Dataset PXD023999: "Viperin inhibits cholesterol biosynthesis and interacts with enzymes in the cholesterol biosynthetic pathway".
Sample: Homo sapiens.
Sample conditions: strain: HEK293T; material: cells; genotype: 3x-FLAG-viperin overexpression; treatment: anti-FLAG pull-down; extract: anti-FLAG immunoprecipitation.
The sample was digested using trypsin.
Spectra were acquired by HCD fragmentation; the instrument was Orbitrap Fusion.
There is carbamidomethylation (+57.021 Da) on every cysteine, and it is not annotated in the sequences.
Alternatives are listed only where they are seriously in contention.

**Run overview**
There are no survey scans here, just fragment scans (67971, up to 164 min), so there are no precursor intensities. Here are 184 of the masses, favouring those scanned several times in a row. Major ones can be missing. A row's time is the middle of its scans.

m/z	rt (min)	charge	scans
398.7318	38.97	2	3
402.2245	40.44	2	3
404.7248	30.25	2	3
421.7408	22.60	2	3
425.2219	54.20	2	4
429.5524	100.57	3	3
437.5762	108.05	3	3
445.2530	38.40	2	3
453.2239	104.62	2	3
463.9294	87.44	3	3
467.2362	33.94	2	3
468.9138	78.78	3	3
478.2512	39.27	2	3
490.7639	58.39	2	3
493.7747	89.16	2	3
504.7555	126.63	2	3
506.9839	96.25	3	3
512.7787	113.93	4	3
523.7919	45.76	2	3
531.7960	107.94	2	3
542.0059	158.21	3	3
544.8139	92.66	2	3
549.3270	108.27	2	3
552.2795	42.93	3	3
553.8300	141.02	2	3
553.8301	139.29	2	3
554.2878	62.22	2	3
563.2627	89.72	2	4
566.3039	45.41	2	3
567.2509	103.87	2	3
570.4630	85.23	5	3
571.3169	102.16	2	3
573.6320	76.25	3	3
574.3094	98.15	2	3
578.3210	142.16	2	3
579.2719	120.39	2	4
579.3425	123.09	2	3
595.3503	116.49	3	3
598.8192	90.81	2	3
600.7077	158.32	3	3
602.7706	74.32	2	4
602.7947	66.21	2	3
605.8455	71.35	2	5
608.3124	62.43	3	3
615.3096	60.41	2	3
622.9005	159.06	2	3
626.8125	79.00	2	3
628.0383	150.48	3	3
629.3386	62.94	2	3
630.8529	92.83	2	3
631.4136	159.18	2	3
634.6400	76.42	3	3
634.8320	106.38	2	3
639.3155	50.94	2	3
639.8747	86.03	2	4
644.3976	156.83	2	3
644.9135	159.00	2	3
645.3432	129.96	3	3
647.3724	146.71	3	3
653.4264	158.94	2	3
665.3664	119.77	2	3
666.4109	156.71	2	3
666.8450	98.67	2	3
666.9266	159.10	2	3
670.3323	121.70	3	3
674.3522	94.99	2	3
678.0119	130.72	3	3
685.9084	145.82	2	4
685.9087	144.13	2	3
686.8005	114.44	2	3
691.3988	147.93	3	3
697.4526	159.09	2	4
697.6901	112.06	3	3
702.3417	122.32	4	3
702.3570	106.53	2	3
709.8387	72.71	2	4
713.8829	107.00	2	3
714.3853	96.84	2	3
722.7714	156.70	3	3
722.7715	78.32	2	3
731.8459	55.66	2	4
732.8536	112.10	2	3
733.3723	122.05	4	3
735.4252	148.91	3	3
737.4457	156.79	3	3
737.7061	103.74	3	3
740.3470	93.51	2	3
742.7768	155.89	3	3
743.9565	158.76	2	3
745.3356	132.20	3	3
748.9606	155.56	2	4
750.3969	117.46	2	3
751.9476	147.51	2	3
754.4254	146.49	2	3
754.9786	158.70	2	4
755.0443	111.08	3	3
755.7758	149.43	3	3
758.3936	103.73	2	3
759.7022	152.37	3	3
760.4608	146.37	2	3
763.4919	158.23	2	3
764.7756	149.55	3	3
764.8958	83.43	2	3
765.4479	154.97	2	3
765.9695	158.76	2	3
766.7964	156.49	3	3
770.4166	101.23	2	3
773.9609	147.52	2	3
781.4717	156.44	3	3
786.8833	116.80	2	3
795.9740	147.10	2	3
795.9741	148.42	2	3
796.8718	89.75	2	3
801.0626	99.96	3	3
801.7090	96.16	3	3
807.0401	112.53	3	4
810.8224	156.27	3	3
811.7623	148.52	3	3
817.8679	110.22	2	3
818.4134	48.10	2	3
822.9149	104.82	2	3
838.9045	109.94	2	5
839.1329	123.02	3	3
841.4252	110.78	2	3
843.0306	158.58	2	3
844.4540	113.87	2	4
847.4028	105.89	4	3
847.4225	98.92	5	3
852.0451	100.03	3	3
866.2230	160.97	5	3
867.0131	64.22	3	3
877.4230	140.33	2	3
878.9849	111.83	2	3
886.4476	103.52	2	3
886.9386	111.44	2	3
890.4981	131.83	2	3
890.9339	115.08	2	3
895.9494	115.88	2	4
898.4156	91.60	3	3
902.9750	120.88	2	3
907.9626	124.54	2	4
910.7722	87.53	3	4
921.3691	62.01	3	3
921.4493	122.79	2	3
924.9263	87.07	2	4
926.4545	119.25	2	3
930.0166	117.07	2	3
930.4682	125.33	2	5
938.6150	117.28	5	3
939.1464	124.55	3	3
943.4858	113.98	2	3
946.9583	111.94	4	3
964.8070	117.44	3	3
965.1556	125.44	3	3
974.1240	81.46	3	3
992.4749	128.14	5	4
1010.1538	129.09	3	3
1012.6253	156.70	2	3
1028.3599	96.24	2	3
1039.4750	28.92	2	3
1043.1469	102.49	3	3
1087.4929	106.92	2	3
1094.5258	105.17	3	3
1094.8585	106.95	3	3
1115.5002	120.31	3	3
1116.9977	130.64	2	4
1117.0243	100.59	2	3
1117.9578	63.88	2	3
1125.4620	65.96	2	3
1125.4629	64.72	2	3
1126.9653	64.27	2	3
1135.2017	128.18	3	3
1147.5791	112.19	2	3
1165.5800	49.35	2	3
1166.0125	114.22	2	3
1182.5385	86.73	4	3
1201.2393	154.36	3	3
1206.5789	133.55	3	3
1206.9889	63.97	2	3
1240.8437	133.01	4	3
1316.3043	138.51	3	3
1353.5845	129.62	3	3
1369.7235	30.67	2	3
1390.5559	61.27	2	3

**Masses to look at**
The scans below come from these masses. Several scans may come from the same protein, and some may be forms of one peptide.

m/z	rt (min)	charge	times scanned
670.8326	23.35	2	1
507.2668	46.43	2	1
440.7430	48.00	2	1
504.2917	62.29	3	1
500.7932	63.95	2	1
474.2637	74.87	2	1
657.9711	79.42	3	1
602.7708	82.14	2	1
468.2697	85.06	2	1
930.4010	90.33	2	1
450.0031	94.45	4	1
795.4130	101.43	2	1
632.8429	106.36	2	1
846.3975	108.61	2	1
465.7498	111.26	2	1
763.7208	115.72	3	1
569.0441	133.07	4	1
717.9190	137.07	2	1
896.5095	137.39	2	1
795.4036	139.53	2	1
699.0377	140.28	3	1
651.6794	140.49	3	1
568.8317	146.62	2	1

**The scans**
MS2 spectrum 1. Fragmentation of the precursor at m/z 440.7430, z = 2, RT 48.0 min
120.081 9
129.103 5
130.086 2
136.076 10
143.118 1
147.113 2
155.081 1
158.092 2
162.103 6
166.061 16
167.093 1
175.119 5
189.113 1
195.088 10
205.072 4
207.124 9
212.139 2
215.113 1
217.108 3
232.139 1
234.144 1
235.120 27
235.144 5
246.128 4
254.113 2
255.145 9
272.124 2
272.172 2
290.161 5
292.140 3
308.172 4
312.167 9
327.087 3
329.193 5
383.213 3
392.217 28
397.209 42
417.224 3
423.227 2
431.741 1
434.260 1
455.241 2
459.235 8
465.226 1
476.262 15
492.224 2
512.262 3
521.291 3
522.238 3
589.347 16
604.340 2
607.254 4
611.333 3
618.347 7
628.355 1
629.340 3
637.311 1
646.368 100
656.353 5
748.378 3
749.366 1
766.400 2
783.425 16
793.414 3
Peptide: PHGIFGPR
Conf.: 99%
Peak identities:
120.081 9 Imm-F
129.103 5 unknown
130.086 2 unknown
136.076 10 unknown
143.118 1 unknown
147.113 2 unknown
155.081 1 GP internal
158.092 2 y1-NH3
162.103 6 unknown
166.061 16 unknown
167.093 1 HG-CO internal
175.119 5 y1
189.113 1 unknown
195.088 10 HG internal
205.072 4 unknown
207.124 9 a2
212.139 2 unknown
215.113 1 unknown
217.108 3 b2-H2O
232.139 1 unknown
234.144 1 unknown
235.120 27 b2
235.144 5 unknown
246.128 4 unknown
254.113 2 unknown
255.145 9 y2-NH3
272.124 2 unknown
272.172 2 y2
290.161 5 unknown
292.140 3 b3
308.172 4 HGI internal
312.167 9 y3-NH3
327.087 3 unknown
329.193 5 y3
383.213 3 unknown
392.217 28 y7²⁺
397.209 42 unknown
417.224 3 unknown
423.227 2 unknown
431.741 1 parent-H2O²⁺
434.260 1 unknown
455.241 2 HGIF internal
459.235 8 y4-NH3
465.226 1 unknown
476.262 15 y4
492.224 2 unknown
512.262 3 unknown
521.291 3 unknown
522.238 3 unknown
589.347 16 y5
604.340 2 unknown
607.254 4 unknown
611.333 3 unknown
618.347 7 unknown
628.355 1 unknown
629.340 3 y6-NH3
637.311 1 unknown
646.368 100 y6
656.353 5 unknown
748.378 3 unknown
749.366 1 unknown
766.400 2 y7-NH3
783.425 16 y7
793.414 3 unknown

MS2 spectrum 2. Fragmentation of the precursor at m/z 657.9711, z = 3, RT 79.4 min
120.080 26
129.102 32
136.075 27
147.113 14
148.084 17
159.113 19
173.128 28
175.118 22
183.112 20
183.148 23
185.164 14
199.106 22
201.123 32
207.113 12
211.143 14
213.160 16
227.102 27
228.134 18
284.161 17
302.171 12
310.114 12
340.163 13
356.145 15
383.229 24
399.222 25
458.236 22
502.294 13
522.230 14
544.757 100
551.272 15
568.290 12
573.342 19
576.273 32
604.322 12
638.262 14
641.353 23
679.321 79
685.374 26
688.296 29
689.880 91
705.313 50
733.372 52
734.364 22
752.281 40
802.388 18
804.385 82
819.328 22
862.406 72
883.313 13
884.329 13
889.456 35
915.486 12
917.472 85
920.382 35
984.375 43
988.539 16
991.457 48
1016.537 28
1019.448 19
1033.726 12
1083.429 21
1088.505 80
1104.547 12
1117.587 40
Peptide: KAMGYQPLVTMDDAM(+15.99)ER
Conf.: 99%
Peak identities:
120.080 26 unknown
129.102 32 unknown
136.075 27 Imm-Y
147.113 14 unknown
148.084 17 unknown
159.113 19 unknown
173.128 28 unknown
175.118 22 y1
183.112 20 b2-NH3
183.148 23 unknown
185.164 14 unknown
199.106 22 unknown
201.123 32 unknown
207.113 12 unknown
211.143 14 unknown
213.160 16 unknown
227.102 27 unknown
228.134 18 unknown
284.161 17 unknown
302.171 12 unknown
310.114 12 unknown
340.163 13 b6²⁺
356.145 15 unknown
383.229 24 unknown
399.222 25 unknown
458.236 22 y4-CH4SO
502.294 13 unknown
522.230 14 y4
544.757 100 unknown
551.272 15 b5
568.290 12 unknown
573.342 19 unknown
576.273 32 unknown
604.322 12 unknown
638.262 14 unknown
641.353 23 unknown
679.321 79 b6
685.374 26 unknown
688.296 29 unknown
689.880 91 unknown
705.313 50 unknown
733.372 52 unknown
734.364 22 unknown
752.281 40 y6
802.388 18 unknown
804.385 82 unknown
819.328 22 y7-CH4SO
862.406 72 unknown
883.313 13 y7
884.329 13 unknown
889.456 35 b8
915.486 12 unknown
917.472 85 unknown
920.382 35 unknown
984.375 43 y8
988.539 16 b9
991.457 48 unknown
1016.537 28 unknown
1019.448 19 y9-CH4SO
1033.726 12 unknown
1083.429 21 y9
1088.505 80 unknown
1104.547 12 unknown
1117.587 40 unknown

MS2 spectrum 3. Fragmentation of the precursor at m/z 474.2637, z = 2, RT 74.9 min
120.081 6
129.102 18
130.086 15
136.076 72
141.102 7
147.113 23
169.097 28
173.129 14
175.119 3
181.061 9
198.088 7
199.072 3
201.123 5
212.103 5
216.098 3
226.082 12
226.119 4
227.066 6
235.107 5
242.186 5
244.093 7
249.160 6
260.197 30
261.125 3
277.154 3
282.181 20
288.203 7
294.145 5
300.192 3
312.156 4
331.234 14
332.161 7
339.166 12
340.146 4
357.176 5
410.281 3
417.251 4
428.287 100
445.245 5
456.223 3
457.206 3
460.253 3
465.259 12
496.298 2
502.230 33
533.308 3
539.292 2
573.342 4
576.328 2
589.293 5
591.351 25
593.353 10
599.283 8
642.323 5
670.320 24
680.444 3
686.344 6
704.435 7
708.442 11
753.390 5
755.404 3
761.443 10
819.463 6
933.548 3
Peptide: QDLYPALK
Conf.: 99%
Peak identities:
120.081 6 unknown
129.102 18 y1-H2O
130.086 15 y1-NH3
136.076 72 Imm-Y
141.102 7 PA-CO internal
147.113 23 y1
169.097 28 PA internal
173.129 14 unknown
175.119 3 unknown
181.061 9 unknown
198.088 7 unknown
199.072 3 unknown
201.123 5 unknown
212.103 5 unknown
216.098 3 a2
226.082 12 b2-H2O
226.119 4 unknown
227.066 6 b2-NH3
235.107 5 unknown
242.186 5 y2-H2O
244.093 7 b2
249.160 6 LY-CO internal
260.197 30 y2
261.125 3 YP internal
277.154 3 LY internal
282.181 20 PAL internal
288.203 7 unknown
294.145 5 unknown
300.192 3 unknown
312.156 4 unknown
331.234 14 y3
332.161 7 YPA internal
339.166 12 b3-H2O
340.146 4 unknown
357.176 5 b3
410.281 3 unknown
417.251 4 unknown
428.287 100 y4
445.245 5 LYPA internal
456.223 3 unknown
457.206 3 unknown
460.253 3 unknown
465.259 12 parent-H2O²⁺
496.298 2 unknown
502.230 33 b4-H2O
533.308 3 unknown
539.292 2 unknown
573.342 4 unknown
576.328 2 unknown
589.293 5 unknown
591.351 25 y5
593.353 10 unknown
599.283 8 b5-H2O
642.323 5 unknown
670.320 24 b6-H2O
680.444 3 unknown
686.344 6 unknown
704.435 7 y6
708.442 11 unknown
753.390 5 unknown
755.404 3 unknown
761.443 10 unknown
819.463 6 y7
933.548 3 unknown
Probably mixed in: SIVIRPLEPQPAPHLAR (4+, m/z 474.28): y1 175.119, b2 201.123, b3 300.192, y4 496.298, y5 593.353, y7 761.443

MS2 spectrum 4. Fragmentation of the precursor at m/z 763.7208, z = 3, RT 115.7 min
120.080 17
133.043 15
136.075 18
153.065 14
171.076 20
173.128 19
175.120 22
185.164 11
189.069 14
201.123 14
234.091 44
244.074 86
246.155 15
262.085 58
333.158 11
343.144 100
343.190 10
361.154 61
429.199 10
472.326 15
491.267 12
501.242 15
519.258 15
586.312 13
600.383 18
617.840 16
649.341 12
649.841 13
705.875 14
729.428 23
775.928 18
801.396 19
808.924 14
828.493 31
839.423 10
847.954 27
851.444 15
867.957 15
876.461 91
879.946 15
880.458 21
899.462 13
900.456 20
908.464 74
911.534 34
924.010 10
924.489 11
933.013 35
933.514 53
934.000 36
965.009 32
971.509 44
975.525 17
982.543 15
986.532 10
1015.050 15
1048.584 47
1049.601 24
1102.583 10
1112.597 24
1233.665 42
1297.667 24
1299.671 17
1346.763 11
Peptide: CTVIGGSGFLGQHM(+15.99)VEQLLAR
Conf.: 99%
Peak identities:
120.080 17 Imm-F
133.043 15 a1
136.075 18 unknown
153.065 14 unknown
171.076 20 unknown
173.128 19 TV-CO internal
175.120 22 y1
185.164 11 unknown
189.069 14 unknown
201.123 14 TV internal
234.091 44 a2
244.074 86 b2-H2O
246.155 15 y2
262.085 58 b2
333.158 11 a3
343.144 100 b3-H2O
343.190 10 unknown
361.154 61 b3
429.199 10 unknown
472.326 15 y4
491.267 12 unknown
501.242 15 unknown
519.258 15 unknown
586.312 13 unknown
600.383 18 y5
617.840 16 unknown
649.341 12 y11²⁺
649.841 13 y11²⁺+i
705.875 14 y12²⁺
729.428 23 y6
775.928 18 unknown
801.396 19 unknown
808.924 14 unknown
828.493 31 y7
839.423 10 unknown
847.954 27 y16-CH4SO²⁺
851.444 15 y15²⁺
867.957 15 unknown
876.461 91 y17-CH4SO²⁺
879.946 15 y16²⁺
880.458 21 unknown
899.462 13 y17-H2O²⁺
900.456 20 unknown
908.464 74 y17²⁺
911.534 34 y8-CH4SO
924.010 10 unknown
924.489 11 unknown
933.013 35 unknown
933.514 53 unknown
934.000 36 unknown
965.009 32 y18²⁺
971.509 44 unknown
975.525 17 y8
982.543 15 unknown
986.532 10 unknown
1015.050 15 unknown
1048.584 47 y9-CH4SO
1049.601 24 unknown
1102.583 10 unknown
1112.597 24 y9
1233.665 42 y11-CH4SO
1297.667 24 y11
1299.671 17 unknown
1346.763 11 y12-CH4SO

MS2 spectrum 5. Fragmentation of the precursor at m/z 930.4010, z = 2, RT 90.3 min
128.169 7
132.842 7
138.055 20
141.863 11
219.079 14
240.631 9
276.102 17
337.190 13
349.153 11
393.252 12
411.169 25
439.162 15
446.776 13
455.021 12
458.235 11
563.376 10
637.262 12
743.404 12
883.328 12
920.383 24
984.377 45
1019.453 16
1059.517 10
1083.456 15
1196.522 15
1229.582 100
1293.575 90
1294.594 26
Relative to scan 2, the neutral mass is about 112.10 Da lighter. Shared peaks include scan 2's y7 and y8. Moved by the same mass: that scan's b5 to 439.162 (b4 here).
Peptide: AM(+15.99)GYQPLVTMDDAM(+15.99)ER
Conf.: 98%
Peak identities:
128.169 7 unknown
132.842 7 unknown
138.055 20 unknown
141.863 11 unknown
219.079 14 b2
240.631 9 unknown
276.102 17 b3
337.190 13 unknown
349.153 11 GYQ internal
393.252 12 unknown
411.169 25 a4
439.162 15 b4
446.776 13 unknown
455.021 12 unknown
458.235 11 y4-CH4SO
563.376 10 unknown
637.262 12 y5
743.404 12 unknown
883.328 12 y7
920.383 24 y8-CH4SO
984.377 45 y8
1019.453 16 unknown
1059.517 10 unknown
1083.456 15 y9
1196.522 15 y10
1229.582 100 y11-CH4SO
1293.575 90 y11
1294.594 26 unknown

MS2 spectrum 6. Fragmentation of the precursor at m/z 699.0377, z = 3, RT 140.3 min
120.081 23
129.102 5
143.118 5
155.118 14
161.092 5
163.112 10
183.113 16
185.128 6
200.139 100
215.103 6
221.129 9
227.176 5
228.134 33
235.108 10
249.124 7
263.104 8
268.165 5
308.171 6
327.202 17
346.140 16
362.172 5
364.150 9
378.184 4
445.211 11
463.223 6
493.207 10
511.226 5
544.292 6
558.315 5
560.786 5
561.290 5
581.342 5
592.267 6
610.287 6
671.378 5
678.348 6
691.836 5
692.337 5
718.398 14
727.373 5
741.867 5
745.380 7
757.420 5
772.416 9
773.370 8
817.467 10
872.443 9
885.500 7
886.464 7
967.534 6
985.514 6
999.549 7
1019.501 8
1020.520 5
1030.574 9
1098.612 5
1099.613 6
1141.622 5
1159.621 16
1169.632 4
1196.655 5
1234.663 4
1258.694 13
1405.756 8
Peptide: NLVDFTFVENVVHGHILAA
Conf.: 99%
Peak identities:
120.081 23 Imm-F
129.102 5 unknown
143.118 5 unknown
155.118 14 unknown
161.092 5 y2
163.112 10 unknown
183.113 16 unknown
185.128 6 LA internal
200.139 100 a2
215.103 6 VD internal
221.129 9 FT-CO internal
227.176 5 IL internal
228.134 33 b2
235.108 10 DF-CO internal
249.124 7 FT internal
263.104 8 DF internal
268.165 5 unknown
308.171 6 GHI internal
327.202 17 b3
346.140 16 DFT-H2O internal
362.172 5 VDF internal
364.150 9 DFT internal
378.184 4 unknown
445.211 11 unknown
463.223 6 unknown
493.207 10 unknown
511.226 5 unknown
544.292 6 unknown
558.315 5 unknown
560.786 5 unknown
561.290 5 unknown
581.342 5 y6
592.267 6 unknown
610.287 6 unknown
671.378 5 unknown
678.348 6 unknown
691.836 5 unknown
692.337 5 unknown
718.398 14 y7
727.373 5 unknown
741.867 5 unknown
745.380 7 unknown
757.420 5 unknown
772.416 9 unknown
773.370 8 unknown
817.467 10 y8
872.443 9 unknown
885.500 7 unknown
886.464 7 unknown
967.534 6 unknown
985.514 6 unknown
999.549 7 unknown
1019.501 8 unknown
1020.520 5 unknown
1030.574 9 y10
1098.612 5 unknown
1099.613 6 unknown
1141.622 5 unknown
1159.621 16 y11
1169.632 4 unknown
1196.655 5 unknown
1234.663 4 unknown
1258.694 13 y12
1405.756 8 y13

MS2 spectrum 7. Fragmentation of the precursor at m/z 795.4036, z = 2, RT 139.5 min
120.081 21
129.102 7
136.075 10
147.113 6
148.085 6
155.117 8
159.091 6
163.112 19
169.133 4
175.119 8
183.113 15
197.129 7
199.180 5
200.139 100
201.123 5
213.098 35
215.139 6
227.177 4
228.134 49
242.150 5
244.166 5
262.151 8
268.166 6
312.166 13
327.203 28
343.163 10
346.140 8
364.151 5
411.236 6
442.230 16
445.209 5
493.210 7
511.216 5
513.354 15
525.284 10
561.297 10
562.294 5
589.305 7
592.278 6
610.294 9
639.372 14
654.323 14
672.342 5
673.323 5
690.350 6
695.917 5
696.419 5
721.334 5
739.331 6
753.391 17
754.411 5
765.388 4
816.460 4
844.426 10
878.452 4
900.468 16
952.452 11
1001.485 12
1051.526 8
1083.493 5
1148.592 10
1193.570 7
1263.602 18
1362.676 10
Compared with scan 6, this peptide measures about 505.30 Da lighter. The peaks in common include that scan's b2 and b3. Shifted by that mass: scan 6's y7 to 213.098 (y2 here), y8 to 312.166 (y3 here), y10 to 525.284 (y5 here), y11 to 654.323 (y6 here), y12 to 753.391 (y7 here).
Peptide: NLVDFTFVENVVHG
Conf.: 99%
Peak identities:
120.081 21 Imm-F
129.102 7 unknown
136.075 10 unknown
147.113 6 unknown
148.085 6 unknown
155.117 8 unknown
159.091 6 unknown
163.112 19 unknown
169.133 4 unknown
175.119 8 unknown
183.113 15 unknown
197.129 7 unknown
199.180 5 unknown
200.139 100 a2
201.123 5 unknown
213.098 35 y2
215.139 6 unknown
227.177 4 unknown
228.134 49 b2
242.150 5 unknown
244.166 5 unknown
262.151 8 unknown
268.166 6 unknown
312.166 13 y3
327.203 28 b3
343.163 10 VEN internal
346.140 8 DFT-H2O internal
364.151 5 DFT internal
411.236 6 y4
442.230 16 b4
445.209 5 unknown
493.210 7 unknown
511.216 5 unknown
513.354 15 unknown
525.284 10 y5
561.297 10 unknown
562.294 5 unknown
589.305 7 b5
592.278 6 unknown
610.294 9 unknown
639.372 14 unknown
654.323 14 y6
672.342 5 b6-H2O
673.323 5 b6-NH3
690.350 6 b6
695.917 5 unknown
696.419 5 unknown
721.334 5 unknown
739.331 6 unknown
753.391 17 y7
754.411 5 unknown
765.388 4 unknown
816.460 4 unknown
844.426 10 unknown
878.452 4 unknown
900.468 16 y8
952.452 11 unknown
1001.485 12 unknown
1051.526 8 unknown
1083.493 5 unknown
1148.592 10 y10
1193.570 7 unknown
1263.602 18 y11
1362.676 10 y12

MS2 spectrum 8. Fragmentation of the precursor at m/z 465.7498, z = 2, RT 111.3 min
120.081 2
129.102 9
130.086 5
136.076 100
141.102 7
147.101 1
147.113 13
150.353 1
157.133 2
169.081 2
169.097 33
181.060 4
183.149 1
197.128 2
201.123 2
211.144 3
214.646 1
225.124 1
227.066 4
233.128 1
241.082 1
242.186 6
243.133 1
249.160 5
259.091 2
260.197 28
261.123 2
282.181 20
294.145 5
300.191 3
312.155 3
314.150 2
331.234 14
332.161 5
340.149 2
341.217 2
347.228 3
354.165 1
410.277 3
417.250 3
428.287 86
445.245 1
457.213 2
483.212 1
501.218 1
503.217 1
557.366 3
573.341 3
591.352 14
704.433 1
Relative to scan 3, the neutral mass is about 17.03 Da lighter. Shared peaks include scan 3's y1, y2, y3, y4, y5 and y6. Shifted by that mass: scan 3's b2 to 227.066, b3 to 340.149.
Peptide: (-17.03)-QDLYPALK
Conf.: 99%
Peak identities:
120.081 2 unknown
129.102 9 y1-H2O
130.086 5 y1-NH3
136.076 100 Imm-Y
141.102 7 PA-CO internal
147.101 1 unknown
147.113 13 y1
150.353 1 unknown
157.133 2 unknown
169.081 2 unknown
169.097 33 PA internal
181.060 4 unknown
183.149 1 unknown
197.128 2 unknown
201.123 2 unknown
211.144 3 unknown
214.646 1 y4²⁺
225.124 1 unknown
227.066 4 b2
233.128 1 YP-CO internal
241.082 1 unknown
242.186 6 y2-H2O
243.133 1 unknown
249.160 5 unknown
259.091 2 unknown
260.197 28 y2
261.123 2 YP internal
282.181 20 PAL internal
294.145 5 unknown
300.191 3 unknown
312.155 3 a3
314.150 2 unknown
331.234 14 y3
332.161 5 YPA internal
340.149 2 b3
341.217 2 unknown
347.228 3 unknown
354.165 1 unknown
410.277 3 y4-H2O
417.250 3 unknown
428.287 86 y4
445.245 1 LYPA internal
457.213 2 unknown
483.212 1 unknown
501.218 1 unknown
503.217 1 b4
557.366 3 unknown
573.341 3 unknown
591.352 14 y5
704.433 1 y6

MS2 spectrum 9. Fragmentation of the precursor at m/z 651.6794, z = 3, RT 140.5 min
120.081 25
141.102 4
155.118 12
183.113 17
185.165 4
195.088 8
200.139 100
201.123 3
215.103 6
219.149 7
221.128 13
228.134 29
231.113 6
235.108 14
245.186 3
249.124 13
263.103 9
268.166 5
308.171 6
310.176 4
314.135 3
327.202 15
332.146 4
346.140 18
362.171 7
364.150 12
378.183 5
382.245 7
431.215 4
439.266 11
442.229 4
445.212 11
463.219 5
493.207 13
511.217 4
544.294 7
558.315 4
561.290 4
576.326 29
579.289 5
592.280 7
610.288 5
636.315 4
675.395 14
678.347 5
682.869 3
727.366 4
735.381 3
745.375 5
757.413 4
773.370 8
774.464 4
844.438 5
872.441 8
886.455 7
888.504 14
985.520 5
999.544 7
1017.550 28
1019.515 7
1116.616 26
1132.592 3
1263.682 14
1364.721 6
Compared with scan 6, the neutral mass is about 142.07 Da lighter. The peaks in common include that scan's b2 and b3. Moved by the same mass: scan 6's y6 to 439.266 (y4 here), y7 to 576.326 (y5 here), y8 to 675.395 (y6 here), y10 to 888.504 (y8 here), y11 to 1017.550 (y9 here).
Peptide: NLVDFTFVENVVHGHIL
Conf.: 99%
Peak identities:
120.081 25 Imm-F
141.102 4 unknown
155.118 12 unknown
183.113 17 unknown
185.165 4 unknown
195.088 8 HG internal
200.139 100 a2
201.123 3 unknown
215.103 6 VD internal
219.149 7 unknown
221.128 13 FT-CO internal
228.134 29 b2
231.113 6 FT-H2O internal
235.108 14 DF-CO internal
245.186 3 y2
249.124 13 FT internal
263.103 9 DF internal
268.166 5 unknown
308.171 6 GHI internal
310.176 4 b3-NH3
314.135 3 unknown
327.202 15 b3
332.146 4 HGH internal
346.140 18 DFT-H2O internal
362.171 7 VDF internal
364.150 12 DFT internal
378.183 5 unknown
382.245 7 y3
431.215 4 VHGH internal
439.266 11 y4
442.229 4 b4
445.212 11 unknown
463.219 5 VDFT internal
493.207 13 unknown
511.217 4 DFTF internal
544.294 7 unknown
558.315 4 unknown
561.290 4 unknown
576.326 29 y5
579.289 5 unknown
592.280 7 unknown
610.288 5 unknown
636.315 4 unknown
675.395 14 y6
678.347 5 unknown
682.869 3 y12²⁺
727.366 4 unknown
735.381 3 unknown
745.375 5 unknown
757.413 4 unknown
773.370 8 unknown
774.464 4 y7
844.438 5 unknown
872.441 8 unknown
886.455 7 unknown
888.504 14 y8
985.520 5 unknown
999.544 7 y9-H2O
1017.550 28 y9
1019.515 7 unknown
1116.616 26 y10
1132.592 3 unknown
1263.682 14 y11
1364.721 6 y12

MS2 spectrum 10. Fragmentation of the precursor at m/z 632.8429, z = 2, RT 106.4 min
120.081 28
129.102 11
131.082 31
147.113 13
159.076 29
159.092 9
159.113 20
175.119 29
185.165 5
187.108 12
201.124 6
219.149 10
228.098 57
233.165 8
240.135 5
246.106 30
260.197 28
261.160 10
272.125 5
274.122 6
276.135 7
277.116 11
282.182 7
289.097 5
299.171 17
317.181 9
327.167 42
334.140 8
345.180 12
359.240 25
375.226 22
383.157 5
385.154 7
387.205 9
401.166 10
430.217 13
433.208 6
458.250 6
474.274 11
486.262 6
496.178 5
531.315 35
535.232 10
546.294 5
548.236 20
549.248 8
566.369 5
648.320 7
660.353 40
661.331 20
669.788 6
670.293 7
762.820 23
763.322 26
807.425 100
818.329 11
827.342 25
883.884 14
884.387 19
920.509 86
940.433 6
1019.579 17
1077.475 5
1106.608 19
Peptide: SASVIFEGVDIK
Conf.: 99%
Peak identities:
120.081 28 Imm-F
129.102 11 y1-H2O
131.082 31 a2
147.113 13 y1
159.076 29 b2
159.092 9 unknown
159.113 20 SV-CO internal
175.119 29 unknown
185.165 5 unknown
187.108 12 SV internal
201.124 6 unknown
219.149 10 unknown
228.098 57 b3-H2O
233.165 8 IF-CO internal
240.135 5 unknown
246.106 30 b3
260.197 28 y2
261.160 10 IF internal
272.125 5 GVD internal
274.122 6 unknown
276.135 7 unknown
277.116 11 FE internal
282.182 7 unknown
289.097 5 unknown
299.171 17 unknown
317.181 9 a4
327.167 42 b4-H2O
334.140 8 FEG internal
345.180 12 b4
359.240 25 unknown
375.226 22 y3
383.157 5 unknown
385.154 7 unknown
387.205 9 unknown
401.166 10 EGVD internal
430.217 13 unknown
433.208 6 FEGV internal
458.250 6 unknown
474.274 11 unknown
486.262 6 unknown
496.178 5 unknown
531.315 35 y5
535.232 10 unknown
546.294 5 unknown
548.236 20 unknown
549.248 8 unknown
566.369 5 unknown
648.320 7 unknown
660.353 40 y6
661.331 20 unknown
669.788 6 unknown
670.293 7 unknown
762.820 23 unknown
763.322 26 unknown
807.425 100 y7
818.329 11 unknown
827.342 25 unknown
883.884 14 unknown
884.387 19 unknown
920.509 86 y8
940.433 6 unknown
1019.579 17 y9
1077.475 5 unknown
1106.608 19 y10

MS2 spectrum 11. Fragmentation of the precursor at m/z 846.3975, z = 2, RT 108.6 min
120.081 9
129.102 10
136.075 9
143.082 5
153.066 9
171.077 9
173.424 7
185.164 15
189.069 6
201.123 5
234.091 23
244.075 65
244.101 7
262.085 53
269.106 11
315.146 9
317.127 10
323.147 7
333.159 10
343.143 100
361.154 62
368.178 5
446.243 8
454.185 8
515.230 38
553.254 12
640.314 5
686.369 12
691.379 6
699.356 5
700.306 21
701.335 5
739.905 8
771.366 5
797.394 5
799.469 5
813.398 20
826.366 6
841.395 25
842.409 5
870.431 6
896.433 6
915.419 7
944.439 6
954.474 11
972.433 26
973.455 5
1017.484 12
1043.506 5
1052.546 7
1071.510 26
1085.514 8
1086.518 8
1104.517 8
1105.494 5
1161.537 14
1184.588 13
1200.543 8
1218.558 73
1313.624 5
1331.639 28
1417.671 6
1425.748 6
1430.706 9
Against scan 4, this peptide measures about 597.36 Da lighter. Recurring here: that scan's b2 and b3. Moved by the same mass: scan 4's y9 to 515.230 (y4 here), y11 to 700.306 (y6 here).
Peptide: CTVIGGSGFLGQHMVE
Conf.: 99%
Peak identities:
120.081 9 Imm-F
129.102 10 unknown
136.075 9 unknown
143.082 5 unknown
153.066 9 unknown
171.077 9 unknown
173.424 7 unknown
185.164 15 unknown
189.069 6 unknown
201.123 5 TV internal
234.091 23 a2
244.075 65 b2-H2O
244.101 7 unknown
262.085 53 b2
269.106 11 HM internal
315.146 9 unknown
317.127 10 unknown
323.147 7 GQH internal
333.159 10 a3
343.143 100 b3-H2O
361.154 62 b3
368.178 5 HMV internal
446.243 8 FLGQ internal
454.185 8 GQHM internal
515.230 38 y4
553.254 12 unknown
640.314 5 unknown
686.369 12 unknown
691.379 6 unknown
699.356 5 unknown
700.306 21 y6
701.335 5 unknown
739.905 8 unknown
771.366 5 unknown
797.394 5 unknown
799.469 5 unknown
813.398 20 y7
826.366 6 unknown
841.395 25 unknown
842.409 5 unknown
870.431 6 unknown
896.433 6 unknown
915.419 7 unknown
944.439 6 unknown
954.474 11 unknown
972.433 26 unknown
973.455 5 unknown
1017.484 12 y9
1043.506 5 unknown
1052.546 7 unknown
1071.510 26 unknown
1085.514 8 unknown
1086.518 8 y10-H2O
1104.517 8 y10
1105.494 5 unknown
1161.537 14 y11
1184.588 13 unknown
1200.543 8 y12-H2O
1218.558 73 y12
1313.624 5 y13-H2O
1331.639 28 y13
1417.671 6 unknown
1425.748 6 unknown
1430.706 9 y14

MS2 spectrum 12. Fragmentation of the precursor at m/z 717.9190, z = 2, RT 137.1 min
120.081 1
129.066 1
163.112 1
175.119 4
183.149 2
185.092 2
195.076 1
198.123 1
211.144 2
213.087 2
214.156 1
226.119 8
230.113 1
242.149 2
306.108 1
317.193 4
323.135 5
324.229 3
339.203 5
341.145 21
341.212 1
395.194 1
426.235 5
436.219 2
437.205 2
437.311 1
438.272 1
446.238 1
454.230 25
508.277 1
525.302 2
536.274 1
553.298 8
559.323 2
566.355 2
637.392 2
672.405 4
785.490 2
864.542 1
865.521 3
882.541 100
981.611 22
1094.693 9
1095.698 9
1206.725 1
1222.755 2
Peptide: DPQLVPILIEAAR
Conf.: 99%
Peak identities:
120.081 1 unknown
129.066 1 unknown
163.112 1 unknown
175.119 4 y1
183.149 2 PI-CO internal
185.092 2 a2
195.076 1 b2-H2O
198.123 1 PQ-CO internal
211.144 2 PI internal
213.087 2 b2
214.156 1 QL-CO internal
226.119 8 PQ internal
230.113 1 unknown
242.149 2 QL internal
306.108 1 unknown
317.193 4 y3
323.135 5 b3-H2O
324.229 3 PIL internal
339.203 5 PQL internal
341.145 21 b3
341.212 1 unknown
395.194 1 unknown
426.235 5 a4
436.219 2 b4-H2O
437.205 2 b4-NH3
437.311 1 PILI internal
438.272 1 PQLV internal
446.238 1 y4
454.230 25 b4
508.277 1 unknown
525.302 2 a5
536.274 1 b5-NH3
553.298 8 b5
559.323 2 y5
566.355 2 PILIE internal
637.392 2 PILIEA internal
672.405 4 y6
785.490 2 y7
864.542 1 unknown
865.521 3 y8-NH3
882.541 100 y8
981.611 22 y9
1094.693 9 y10
1095.698 9 y10+i
1206.725 1 unknown
1222.755 2 y11

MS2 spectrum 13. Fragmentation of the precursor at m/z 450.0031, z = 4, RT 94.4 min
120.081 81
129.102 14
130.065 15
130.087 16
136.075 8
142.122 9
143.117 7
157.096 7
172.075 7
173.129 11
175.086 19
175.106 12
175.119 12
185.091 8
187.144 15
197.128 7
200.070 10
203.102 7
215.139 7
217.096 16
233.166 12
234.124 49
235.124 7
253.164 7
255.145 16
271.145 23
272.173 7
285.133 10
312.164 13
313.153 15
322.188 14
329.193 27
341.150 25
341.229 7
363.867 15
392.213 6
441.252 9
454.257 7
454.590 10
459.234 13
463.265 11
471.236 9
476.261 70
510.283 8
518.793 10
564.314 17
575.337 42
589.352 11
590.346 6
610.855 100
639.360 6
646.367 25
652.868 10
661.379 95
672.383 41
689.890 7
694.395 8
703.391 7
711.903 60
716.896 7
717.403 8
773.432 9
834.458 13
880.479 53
Compared with scan 1, this peptide measures about 916.51 Da heavier. The peaks in common include that scan's y1, y2, y3, y4, y5, y6 and y7²⁺.
Peptide: NFLTTAIRPHGIFGPR
Conf.: 99%
Peak identities:
120.081 81 Imm-F
129.102 14 unknown
130.065 15 unknown
130.087 16 unknown
136.075 8 unknown
142.122 9 unknown
143.117 7 unknown
157.096 7 unknown
172.075 7 unknown
173.129 11 unknown
175.086 19 unknown
175.106 12 TT-CO internal
175.119 12 y1
185.091 8 TT-H2O internal
187.144 15 LT-CO internal
197.128 7 LT-H2O internal
200.070 10 unknown
203.102 7 TT internal
215.139 7 LT internal
217.096 16 unknown
233.166 12 unknown
234.124 49 a2
235.124 7 unknown
253.164 7 unknown
255.145 16 y2-NH3
271.145 23 unknown
272.173 7 y2
285.133 10 unknown
312.164 13 y3-NH3
313.153 15 unknown
322.188 14 unknown
329.193 27 y3
341.150 25 unknown
341.229 7 AIR internal
363.867 15 unknown
392.213 6 y7²⁺
441.252 9 b12³⁺
454.257 7 unknown
454.590 10 unknown
459.234 13 y4-NH3
463.265 11 unknown
471.236 9 unknown
476.261 70 y4
510.283 8 y9-NH3²⁺
518.793 10 y9²⁺
564.314 17 unknown
575.337 42 y10²⁺
589.352 11 y5
590.346 6 unknown
610.855 100 y11²⁺
639.360 6 unknown
646.367 25 y6
652.868 10 unknown
661.379 95 b12²⁺
672.383 41 unknown
689.890 7 unknown
694.395 8 unknown
703.391 7 y13-NH3²⁺
711.903 60 y13²⁺
716.896 7 unknown
717.403 8 unknown
773.432 9 unknown
834.458 13 unknown
880.479 53 y8

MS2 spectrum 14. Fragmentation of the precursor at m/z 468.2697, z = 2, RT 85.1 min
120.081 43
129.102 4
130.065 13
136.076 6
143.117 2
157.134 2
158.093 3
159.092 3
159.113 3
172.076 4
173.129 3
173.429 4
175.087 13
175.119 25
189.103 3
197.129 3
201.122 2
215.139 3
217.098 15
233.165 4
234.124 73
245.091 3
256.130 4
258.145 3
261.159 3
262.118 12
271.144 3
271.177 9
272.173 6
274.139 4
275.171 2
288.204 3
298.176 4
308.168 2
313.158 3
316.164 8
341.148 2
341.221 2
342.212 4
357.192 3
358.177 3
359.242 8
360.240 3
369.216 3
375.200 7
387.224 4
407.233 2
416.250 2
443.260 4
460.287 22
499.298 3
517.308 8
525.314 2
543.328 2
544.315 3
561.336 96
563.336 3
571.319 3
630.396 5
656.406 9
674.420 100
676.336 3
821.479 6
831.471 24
Peptide: NFLTTAIR
Conf.: 99%
Peak identities:
120.081 43 Imm-F
129.102 4 unknown
130.065 13 unknown
136.076 6 unknown
143.117 2 unknown
157.134 2 unknown
158.093 3 y1-NH3
159.092 3 unknown
159.113 3 unknown
172.076 4 unknown
173.129 3 unknown
173.429 4 unknown
175.087 13 unknown
175.119 25 y1
189.103 3 unknown
197.129 3 LT-H2O internal
201.122 2 unknown
215.139 3 LT internal
217.098 15 unknown
233.165 4 FL-CO internal
234.124 73 a2
245.091 3 b2-NH3
256.130 4 TTA-H2O internal
258.145 3 unknown
261.159 3 FL internal
262.118 12 b2
271.144 3 unknown
271.177 9 y2-NH3
272.173 6 unknown
274.139 4 TTA internal
275.171 2 unknown
288.204 3 y2
298.176 4 unknown
308.168 2 unknown
313.158 3 unknown
316.164 8 unknown
341.148 2 unknown
341.221 2 unknown
342.212 4 y3-NH3
357.192 3 b3-H2O
358.177 3 b3-NH3
359.242 8 y3
360.240 3 unknown
369.216 3 unknown
375.200 7 b3
387.224 4 LTTA internal
407.233 2 unknown
416.250 2 unknown
443.260 4 y4-NH3
460.287 22 y4
499.298 3 unknown
517.308 8 unknown
525.314 2 unknown
543.328 2 y5-H2O
544.315 3 y5-NH3
561.336 96 y5
563.336 3 unknown
571.319 3 unknown
630.396 5 unknown
656.406 9 y6-H2O
674.420 100 y6
676.336 3 unknown
821.479 6 y7
831.471 24 unknown

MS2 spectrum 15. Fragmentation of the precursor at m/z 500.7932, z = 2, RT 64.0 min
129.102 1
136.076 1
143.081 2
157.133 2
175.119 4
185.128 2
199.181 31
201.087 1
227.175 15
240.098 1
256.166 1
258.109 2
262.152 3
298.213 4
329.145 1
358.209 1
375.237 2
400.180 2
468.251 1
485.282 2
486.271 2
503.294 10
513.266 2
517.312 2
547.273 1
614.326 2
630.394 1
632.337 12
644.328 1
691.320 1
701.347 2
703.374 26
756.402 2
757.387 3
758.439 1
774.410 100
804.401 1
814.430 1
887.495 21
Peptide: ILAAEQLSR
Conf.: 99%
Peak identities:
129.102 1 unknown
136.076 1 unknown
143.081 2 AA internal
157.133 2 LA-CO internal
175.119 4 y1
185.128 2 LA internal
199.181 31 a2
201.087 1 AE internal
227.175 15 b2
240.098 1 EQ-H2O internal
256.166 1 LAA internal
258.109 2 EQ internal
262.152 3 y2
298.213 4 b3
329.145 1 AEQ internal
358.209 1 y3-NH3
375.237 2 y3
400.180 2 AAEQ internal
468.251 1 unknown
485.282 2 y4-H2O
486.271 2 y4-NH3
503.294 10 y4
513.266 2 unknown
517.312 2 unknown
547.273 1 unknown
614.326 2 y5-H2O
630.394 1 unknown
632.337 12 y5
644.328 1 unknown
691.320 1 unknown
701.347 2 unknown
703.374 26 y6
756.402 2 y7-H2O
757.387 3 y7-NH3
758.439 1 unknown
774.410 100 y7
804.401 1 unknown
814.430 1 unknown
887.495 21 y8

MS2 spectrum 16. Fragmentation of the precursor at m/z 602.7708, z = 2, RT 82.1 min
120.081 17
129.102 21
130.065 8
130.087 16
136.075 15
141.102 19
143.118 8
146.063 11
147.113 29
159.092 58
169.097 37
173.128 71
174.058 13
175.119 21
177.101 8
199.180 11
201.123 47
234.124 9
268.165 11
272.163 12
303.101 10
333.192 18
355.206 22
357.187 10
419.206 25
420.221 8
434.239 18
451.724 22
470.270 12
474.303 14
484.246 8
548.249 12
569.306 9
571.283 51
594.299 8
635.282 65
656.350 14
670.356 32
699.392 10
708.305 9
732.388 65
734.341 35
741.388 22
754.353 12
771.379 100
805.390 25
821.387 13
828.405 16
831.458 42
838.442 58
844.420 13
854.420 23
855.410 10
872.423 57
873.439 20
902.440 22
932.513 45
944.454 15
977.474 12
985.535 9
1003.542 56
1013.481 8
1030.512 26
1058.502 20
Peptide: (+42.01)-MEPAVSEPM(+15.99)R
Conf.: 99%
Peak identities:
120.081 17 unknown
129.102 21 unknown
130.065 8 unknown
130.087 16 unknown
136.075 15 unknown
141.102 19 unknown
143.118 8 unknown
146.063 11 a1
147.113 29 unknown
159.092 58 unknown
169.097 37 unknown
173.128 71 unknown
174.058 13 b1
175.119 21 y1
177.101 8 unknown
199.180 11 unknown
201.123 47 unknown
234.124 9 unknown
268.165 11 unknown
272.163 12 unknown
303.101 10 b2
333.192 18 unknown
355.206 22 unknown
357.187 10 unknown
419.206 25 y3
420.221 8 unknown
434.239 18 unknown
451.724 22 y8²⁺
470.270 12 unknown
474.303 14 unknown
484.246 8 unknown
548.249 12 y4
569.306 9 unknown
571.283 51 y5-CH4SO
594.299 8 unknown
635.282 65 y5
656.350 14 unknown
670.356 32 y6-CH4SO
699.392 10 unknown
708.305 9 unknown
732.388 65 unknown
734.341 35 unknown
741.388 22 y7-CH4SO
754.353 12 unknown
771.379 100 unknown
805.390 25 y7
821.387 13 unknown
828.405 16 unknown
831.458 42 unknown
838.442 58 y8-CH4SO
844.420 13 unknown
854.420 23 unknown
855.410 10 unknown
872.423 57 unknown
873.439 20 unknown
902.440 22 y8
932.513 45 unknown
944.454 15 unknown
977.474 12 unknown
985.535 9 unknown
1003.542 56 unknown
1013.481 8 y9-H2O
1030.512 26 unknown
1058.502 20 unknown

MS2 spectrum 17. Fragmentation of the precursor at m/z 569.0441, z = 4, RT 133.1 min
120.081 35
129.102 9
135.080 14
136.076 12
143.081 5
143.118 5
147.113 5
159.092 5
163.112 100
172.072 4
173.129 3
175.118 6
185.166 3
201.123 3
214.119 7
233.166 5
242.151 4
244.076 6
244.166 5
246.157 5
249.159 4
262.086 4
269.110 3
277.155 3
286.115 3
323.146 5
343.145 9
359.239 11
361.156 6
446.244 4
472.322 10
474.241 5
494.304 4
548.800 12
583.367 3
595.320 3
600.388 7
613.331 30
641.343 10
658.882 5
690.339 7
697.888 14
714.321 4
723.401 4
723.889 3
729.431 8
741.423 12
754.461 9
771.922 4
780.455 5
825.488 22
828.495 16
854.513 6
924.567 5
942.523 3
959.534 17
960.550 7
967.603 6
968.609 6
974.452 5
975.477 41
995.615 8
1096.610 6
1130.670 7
Compared with scan 4, the neutral mass is about 15.99 Da lighter. The peaks in common include scan 4's b2, b3, y1, y2, y4, y5, y6 and y7. Shifted by that mass, divided by the ion's charge: that scan's y8 to 959.534, y9 to 1096.610, y11²⁺ to 641.343, y12²⁺ to 697.888.
Peptide: CTVIGGSGFLGQHMVEQLLAR
Conf.: 99%
Peak identities:
120.081 35 Imm-F
129.102 9 unknown
135.080 14 unknown
136.076 12 unknown
143.081 5 unknown
143.118 5 unknown
147.113 5 unknown
159.092 5 unknown
163.112 100 unknown
172.072 4 unknown
173.129 3 unknown
175.118 6 y1
185.166 3 unknown
201.123 3 unknown
214.119 7 unknown
233.166 5 unknown
242.151 4 unknown
244.076 6 b2-H2O
244.166 5 unknown
246.157 5 y2
249.159 4 unknown
262.086 4 b2
269.110 3 unknown
277.155 3 unknown
286.115 3 unknown
323.146 5 GQH internal
343.145 9 b3-H2O
359.239 11 y3
361.156 6 b3
446.244 4 a4
472.322 10 y4
474.241 5 b4
494.304 4 unknown
548.800 12 y9²⁺
583.367 3 y5-NH3
595.320 3 unknown
600.388 7 y5
613.331 30 unknown
641.343 10 y11²⁺
658.882 5 unknown
690.339 7 unknown
697.888 14 y12²⁺
714.321 4 b8-H2O
723.401 4 unknown
723.889 3 unknown
729.431 8 y6
741.423 12 unknown
754.461 9 unknown
771.922 4 unknown
780.455 5 unknown
825.488 22 unknown
828.495 16 y7
854.513 6 unknown
924.567 5 unknown
942.523 3 y8-NH3
959.534 17 y8
960.550 7 unknown
967.603 6 unknown
968.609 6 unknown
974.452 5 unknown
975.477 41 unknown
995.615 8 unknown
1096.610 6 y9
1130.670 7 unknown

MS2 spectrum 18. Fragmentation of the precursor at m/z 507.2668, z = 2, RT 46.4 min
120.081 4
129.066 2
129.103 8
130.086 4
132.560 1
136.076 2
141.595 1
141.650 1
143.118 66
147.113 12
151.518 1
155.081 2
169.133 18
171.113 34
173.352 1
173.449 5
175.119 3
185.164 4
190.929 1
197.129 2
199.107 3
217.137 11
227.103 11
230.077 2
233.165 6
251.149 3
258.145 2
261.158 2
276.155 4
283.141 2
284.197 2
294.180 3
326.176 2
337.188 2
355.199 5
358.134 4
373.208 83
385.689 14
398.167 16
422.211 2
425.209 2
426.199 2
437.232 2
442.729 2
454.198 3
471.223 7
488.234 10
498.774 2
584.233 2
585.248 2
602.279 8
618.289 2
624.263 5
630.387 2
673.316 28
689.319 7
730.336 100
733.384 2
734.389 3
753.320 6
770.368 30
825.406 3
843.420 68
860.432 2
Peptide: AVLGANDPEK
Conf.: 99%
Peak identities:
120.081 4 unknown
129.066 2 GA internal
129.103 8 y1-H2O
130.086 4 y1-NH3
132.560 1 unknown
136.076 2 unknown
141.595 1 unknown
141.650 1 unknown
143.118 66 a2
147.113 12 y1
151.518 1 unknown
155.081 2 unknown
169.133 18 unknown
171.113 34 b2
173.352 1 unknown
173.449 5 unknown
175.119 3 unknown
185.164 4 unknown
190.929 1 unknown
197.129 2 unknown
199.107 3 PE-CO internal
217.137 11 unknown
227.103 11 PE internal
230.077 2 ND internal
233.165 6 unknown
251.149 3 unknown
258.145 2 y2-H2O
261.158 2 unknown
276.155 4 y2
283.141 2 unknown
284.197 2 b3
294.180 3 unknown
326.176 2 unknown
337.188 2 unknown
355.199 5 y3-H2O
358.134 4 GAND internal
373.208 83 y3
385.689 14 unknown
398.167 16 ANDP internal
422.211 2 y8²⁺
425.209 2 unknown
426.199 2 unknown
437.232 2 unknown
442.729 2 unknown
454.198 3 unknown
471.223 7 unknown
488.234 10 y4
498.774 2 unknown
584.233 2 unknown
585.248 2 y5-NH3
602.279 8 y5
618.289 2 unknown
624.263 5 unknown
630.387 2 unknown
673.316 28 y6
689.319 7 unknown
730.336 100 y7
733.384 2 unknown
734.389 3 unknown
753.320 6 unknown
770.368 30 unknown
825.406 3 y8-H2O
843.420 68 y8
860.432 2 unknown

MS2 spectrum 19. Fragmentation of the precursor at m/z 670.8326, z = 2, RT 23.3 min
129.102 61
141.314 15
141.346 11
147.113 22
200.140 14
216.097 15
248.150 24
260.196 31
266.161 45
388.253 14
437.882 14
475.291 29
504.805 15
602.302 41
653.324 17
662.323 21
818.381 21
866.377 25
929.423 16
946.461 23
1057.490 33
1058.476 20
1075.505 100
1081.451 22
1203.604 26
Peptide: HKEQNNDSQLK
Conf.: 99%
Peak identities:
129.102 61 y1-H2O
141.314 15 unknown
141.346 11 unknown
147.113 22 y1
200.140 14 unknown
216.097 15 SQ internal
248.150 24 b2-H2O
260.196 31 y2
266.161 45 b2
388.253 14 y3
437.882 14 unknown
475.291 29 y4
504.805 15 unknown
602.302 41 y10²⁺
653.324 17 unknown
662.323 21 parent-NH3²⁺
818.381 21 unknown
866.377 25 b7
929.423 16 y8-NH3
946.461 23 y8
1057.490 33 y9-H2O
1058.476 20 y9-NH3
1075.505 100 y9
1081.451 22 b9
1203.604 26 y10

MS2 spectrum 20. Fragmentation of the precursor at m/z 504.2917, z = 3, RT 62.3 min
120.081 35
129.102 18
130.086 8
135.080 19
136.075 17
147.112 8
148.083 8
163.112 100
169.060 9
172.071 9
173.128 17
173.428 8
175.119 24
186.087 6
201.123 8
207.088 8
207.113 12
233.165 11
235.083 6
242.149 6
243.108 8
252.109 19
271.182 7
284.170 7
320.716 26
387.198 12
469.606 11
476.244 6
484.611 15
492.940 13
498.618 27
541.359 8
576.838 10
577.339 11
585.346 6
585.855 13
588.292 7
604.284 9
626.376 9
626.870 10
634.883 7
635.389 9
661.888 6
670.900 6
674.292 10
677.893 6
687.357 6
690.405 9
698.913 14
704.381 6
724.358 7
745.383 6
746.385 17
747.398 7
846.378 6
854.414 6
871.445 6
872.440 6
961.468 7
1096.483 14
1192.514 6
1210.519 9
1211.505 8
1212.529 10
Peptide: none found

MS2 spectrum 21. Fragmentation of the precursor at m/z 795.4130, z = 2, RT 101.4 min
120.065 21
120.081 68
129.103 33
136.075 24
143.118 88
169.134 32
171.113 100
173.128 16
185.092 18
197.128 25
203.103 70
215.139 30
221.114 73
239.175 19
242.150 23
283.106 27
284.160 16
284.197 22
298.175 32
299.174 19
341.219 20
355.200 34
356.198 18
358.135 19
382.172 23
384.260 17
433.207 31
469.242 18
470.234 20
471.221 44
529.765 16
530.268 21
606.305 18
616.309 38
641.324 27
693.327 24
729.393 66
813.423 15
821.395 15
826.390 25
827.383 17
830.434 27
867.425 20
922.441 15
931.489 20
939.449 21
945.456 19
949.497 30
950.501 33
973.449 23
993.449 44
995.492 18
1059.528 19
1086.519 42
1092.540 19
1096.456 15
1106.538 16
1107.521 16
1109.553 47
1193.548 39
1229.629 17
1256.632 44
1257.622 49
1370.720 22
Compared with scan 18, the neutral mass is about 576.29 Da heavier. Recurring here: that scan's b2 and b3. Shifted by that mass: scan 18's y3 to 949.497 (y8 here).
Peptide: AVLGANDPEKNFLTT
Conf.: 99%
Peak identities:
120.065 21 y1
120.081 68 Imm-F
129.103 33 unknown
136.075 24 unknown
143.118 88 a2
169.134 32 unknown
171.113 100 b2
173.128 16 unknown
185.092 18 unknown
197.128 25 unknown
203.103 70 y2-H2O
215.139 30 unknown
221.114 73 y2
239.175 19 unknown
242.150 23 LGA internal
283.106 27 unknown
284.160 16 unknown
284.197 22 b3
298.175 32 unknown
299.174 19 unknown
341.219 20 b4
355.200 34 PEK internal
356.198 18 unknown
358.135 19 GAND internal
382.172 23 unknown
384.260 17 unknown
433.207 31 unknown
469.242 18 PEKN internal
470.234 20 unknown
471.221 44 unknown
529.765 16 unknown
530.268 21 unknown
606.305 18 unknown
616.309 38 y11-H2O²⁺
641.324 27 b7
693.327 24 unknown
729.393 66 PEKNFL internal
813.423 15 unknown
821.395 15 unknown
826.390 25 unknown
827.383 17 unknown
830.434 27 unknown
867.425 20 b9
922.441 15 unknown
931.489 20 y8-H2O
939.449 21 unknown
945.456 19 unknown
949.497 30 y8
950.501 33 y8+i
973.449 23 unknown
993.449 44 unknown
995.492 18 unknown
1059.528 19 unknown
1086.519 42 unknown
1092.540 19 b11-NH3
1096.456 15 unknown
1106.538 16 unknown
1107.521 16 unknown
1109.553 47 b11
1193.548 39 unknown
1229.629 17 unknown
1256.632 44 b12
1257.622 49 unknown
1370.720 22 unknown

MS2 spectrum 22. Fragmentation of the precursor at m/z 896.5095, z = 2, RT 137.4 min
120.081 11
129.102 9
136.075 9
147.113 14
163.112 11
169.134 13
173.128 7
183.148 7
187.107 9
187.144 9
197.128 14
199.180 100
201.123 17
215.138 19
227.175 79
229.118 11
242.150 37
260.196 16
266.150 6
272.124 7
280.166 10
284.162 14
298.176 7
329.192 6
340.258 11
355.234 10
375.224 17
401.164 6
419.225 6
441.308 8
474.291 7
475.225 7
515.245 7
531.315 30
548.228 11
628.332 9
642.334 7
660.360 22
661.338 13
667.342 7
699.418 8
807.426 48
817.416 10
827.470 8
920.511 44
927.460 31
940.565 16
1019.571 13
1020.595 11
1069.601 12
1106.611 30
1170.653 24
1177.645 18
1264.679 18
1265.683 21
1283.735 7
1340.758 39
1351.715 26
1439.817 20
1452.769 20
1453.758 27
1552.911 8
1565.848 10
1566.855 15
Against scan 10, the neutral mass is about 527.33 Da heavier. Recurring here: that scan's y2, y3, y5, y6, y7, y8, y9 and y10.
Peptide: LILTSSASVIFEGVDIK
Conf.: 99%
Peak identities:
120.081 11 Imm-F
129.102 9 y1-H2O
136.075 9 unknown
147.113 14 y1
163.112 11 unknown
169.134 13 unknown
173.128 7 unknown
183.148 7 unknown
187.107 9 SV internal
187.144 9 LT-CO internal
197.128 14 LT-H2O internal
199.180 100 a2
201.123 17 DI-CO internal
215.138 19 LT internal
227.175 79 b2
229.118 11 DI internal
242.150 37 unknown
260.196 16 y2
266.150 6 unknown
272.124 7 GVD internal
280.166 10 unknown
284.162 14 unknown
298.176 7 unknown
329.192 6 unknown
340.258 11 b3
355.234 10 unknown
375.224 17 y3
401.164 6 EGVD internal
419.225 6 unknown
441.308 8 b4
474.291 7 y4
475.225 7 unknown
515.245 7 unknown
531.315 30 y5
548.228 11 unknown
628.332 9 unknown
642.334 7 unknown
660.360 22 y6
661.338 13 unknown
667.342 7 unknown
699.418 8 unknown
807.426 48 y7
817.416 10 unknown
827.470 8 unknown
920.511 44 y8
927.460 31 unknown
940.565 16 unknown
1019.571 13 y9
1020.595 11 unknown
1069.601 12 unknown
1106.611 30 y10
1170.653 24 unknown
1177.645 18 y11
1264.679 18 y12
1265.683 21 y12+i
1283.735 7 unknown
1340.758 39 unknown
1351.715 26 y13
1439.817 20 unknown
1452.769 20 y14
1453.758 27 unknown
1552.911 8 unknown
1565.848 10 y15
1566.855 15 y15+i

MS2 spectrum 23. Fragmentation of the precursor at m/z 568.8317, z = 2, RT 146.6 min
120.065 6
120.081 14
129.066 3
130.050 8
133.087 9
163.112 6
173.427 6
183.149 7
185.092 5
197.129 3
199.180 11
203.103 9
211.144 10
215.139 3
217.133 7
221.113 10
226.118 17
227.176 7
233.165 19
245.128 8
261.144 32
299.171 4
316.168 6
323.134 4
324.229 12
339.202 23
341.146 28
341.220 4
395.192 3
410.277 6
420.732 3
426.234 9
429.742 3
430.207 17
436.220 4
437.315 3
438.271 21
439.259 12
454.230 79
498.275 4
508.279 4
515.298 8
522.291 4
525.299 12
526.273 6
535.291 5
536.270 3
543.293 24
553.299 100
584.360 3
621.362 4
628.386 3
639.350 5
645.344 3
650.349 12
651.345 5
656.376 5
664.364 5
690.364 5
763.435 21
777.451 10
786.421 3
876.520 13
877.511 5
Relative to scan 12, this peptide measures about 298.17 Da lighter. The peaks in common include that scan's b3, b4 and b5. Shifted by that mass: that scan's y5 to 261.144 (y2 here), y8 to 584.360 (y5 here).
Peptide: DPQLVPILIE
Conf.: 99%
Peak identities:
120.065 6 unknown
120.081 14 unknown
129.066 3 unknown
130.050 8 y1-H2O
133.087 9 unknown
163.112 6 unknown
173.427 6 unknown
183.149 7 PI-CO internal
185.092 5 a2
197.129 3 VP internal
199.180 11 IL-CO internal
203.103 9 unknown
211.144 10 PI internal
215.139 3 unknown
217.133 7 unknown
221.113 10 unknown
226.118 17 PQ internal
227.176 7 IL internal
233.165 19 unknown
245.128 8 unknown
261.144 32 y2
299.171 4 unknown
316.168 6 unknown
323.134 4 b3-H2O
324.229 12 PIL internal
339.202 23 PQL internal
341.146 28 b3
341.220 4 QLV internal
395.192 3 unknown
410.277 6 unknown
420.732 3 unknown
426.234 9 a4
429.742 3 unknown
430.207 17 unknown
436.220 4 b4-H2O
437.315 3 PILI internal
438.271 21 PQLV internal
439.259 12 unknown
454.230 79 b4
498.275 4 unknown
508.279 4 unknown
515.298 8 unknown
522.291 4 unknown
525.299 12 unknown
526.273 6 unknown
535.291 5 b5-H2O
536.270 3 b5-NH3
543.293 24 unknown
553.299 100 b5
584.360 3 y5
621.362 4 unknown
628.386 3 unknown
639.350 5 unknown
645.344 3 unknown
650.349 12 b6
651.345 5 unknown
656.376 5 unknown
664.364 5 unknown
690.364 5 unknown
763.435 21 b7
777.451 10 unknown
786.421 3 unknown
876.520 13 b8
877.511 5 unknown

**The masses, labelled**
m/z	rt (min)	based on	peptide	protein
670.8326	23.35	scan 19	HKEQNNDSQLK	SMC2
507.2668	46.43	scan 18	AVLGANDPEK	NSDHL
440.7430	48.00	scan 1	PHGIFGPR	NSDHL
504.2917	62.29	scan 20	unknown	-
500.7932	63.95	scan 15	ILAAEQLSR	NSDHL
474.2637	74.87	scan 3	QDLYPALK	NSDHL
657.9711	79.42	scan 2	KAMGYQPLVTMDDAM(+15.99)ER	NSDHL
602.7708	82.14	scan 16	(+42.01)-MEPAVSEPM(+15.99)R	NSDHL
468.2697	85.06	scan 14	NFLTTAIR	NSDHL
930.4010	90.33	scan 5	AM(+15.99)GYQPLVTMDDAM(+15.99)ER	NSDHL
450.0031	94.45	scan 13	NFLTTAIRPHGIFGPR	NSDHL
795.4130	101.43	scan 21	AVLGANDPEKNFLTT	NSDHL
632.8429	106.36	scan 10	SASVIFEGVDIK	NSDHL
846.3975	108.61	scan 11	CTVIGGSGFLGQHMVE	NSDHL
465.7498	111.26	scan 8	(-17.03)-QDLYPALK	NSDHL
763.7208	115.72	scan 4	CTVIGGSGFLGQHM(+15.99)VEQLLAR	NSDHL
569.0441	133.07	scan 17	CTVIGGSGFLGQHMVEQLLAR	NSDHL
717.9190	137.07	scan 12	DPQLVPILIEAAR	NSDHL
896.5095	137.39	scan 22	LILTSSASVIFEGVDIK	NSDHL
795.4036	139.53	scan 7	NLVDFTFVENVVHG	NSDHL
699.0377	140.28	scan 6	NLVDFTFVENVVHGHILAA	NSDHL
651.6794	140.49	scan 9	NLVDFTFVENVVHGHIL	NSDHL
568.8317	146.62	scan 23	DPQLVPILIE	NSDHL

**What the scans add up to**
- Scans 1, 2, 3, 4, 5, 6, 7, 8, 9, 10, 11, 12, 13, 14, 15, 16, 17, 18, 21, 22 and 23: 19 peptides of Sterol-4-alpha-carboxylate 3-dehydrogenase, decarboxylating (NSDHL, Q15738). These scans cover residues 1-10, 40-60, 89-96, 140-156, 182-220, 233-256 and 345-361 of its 373 residues.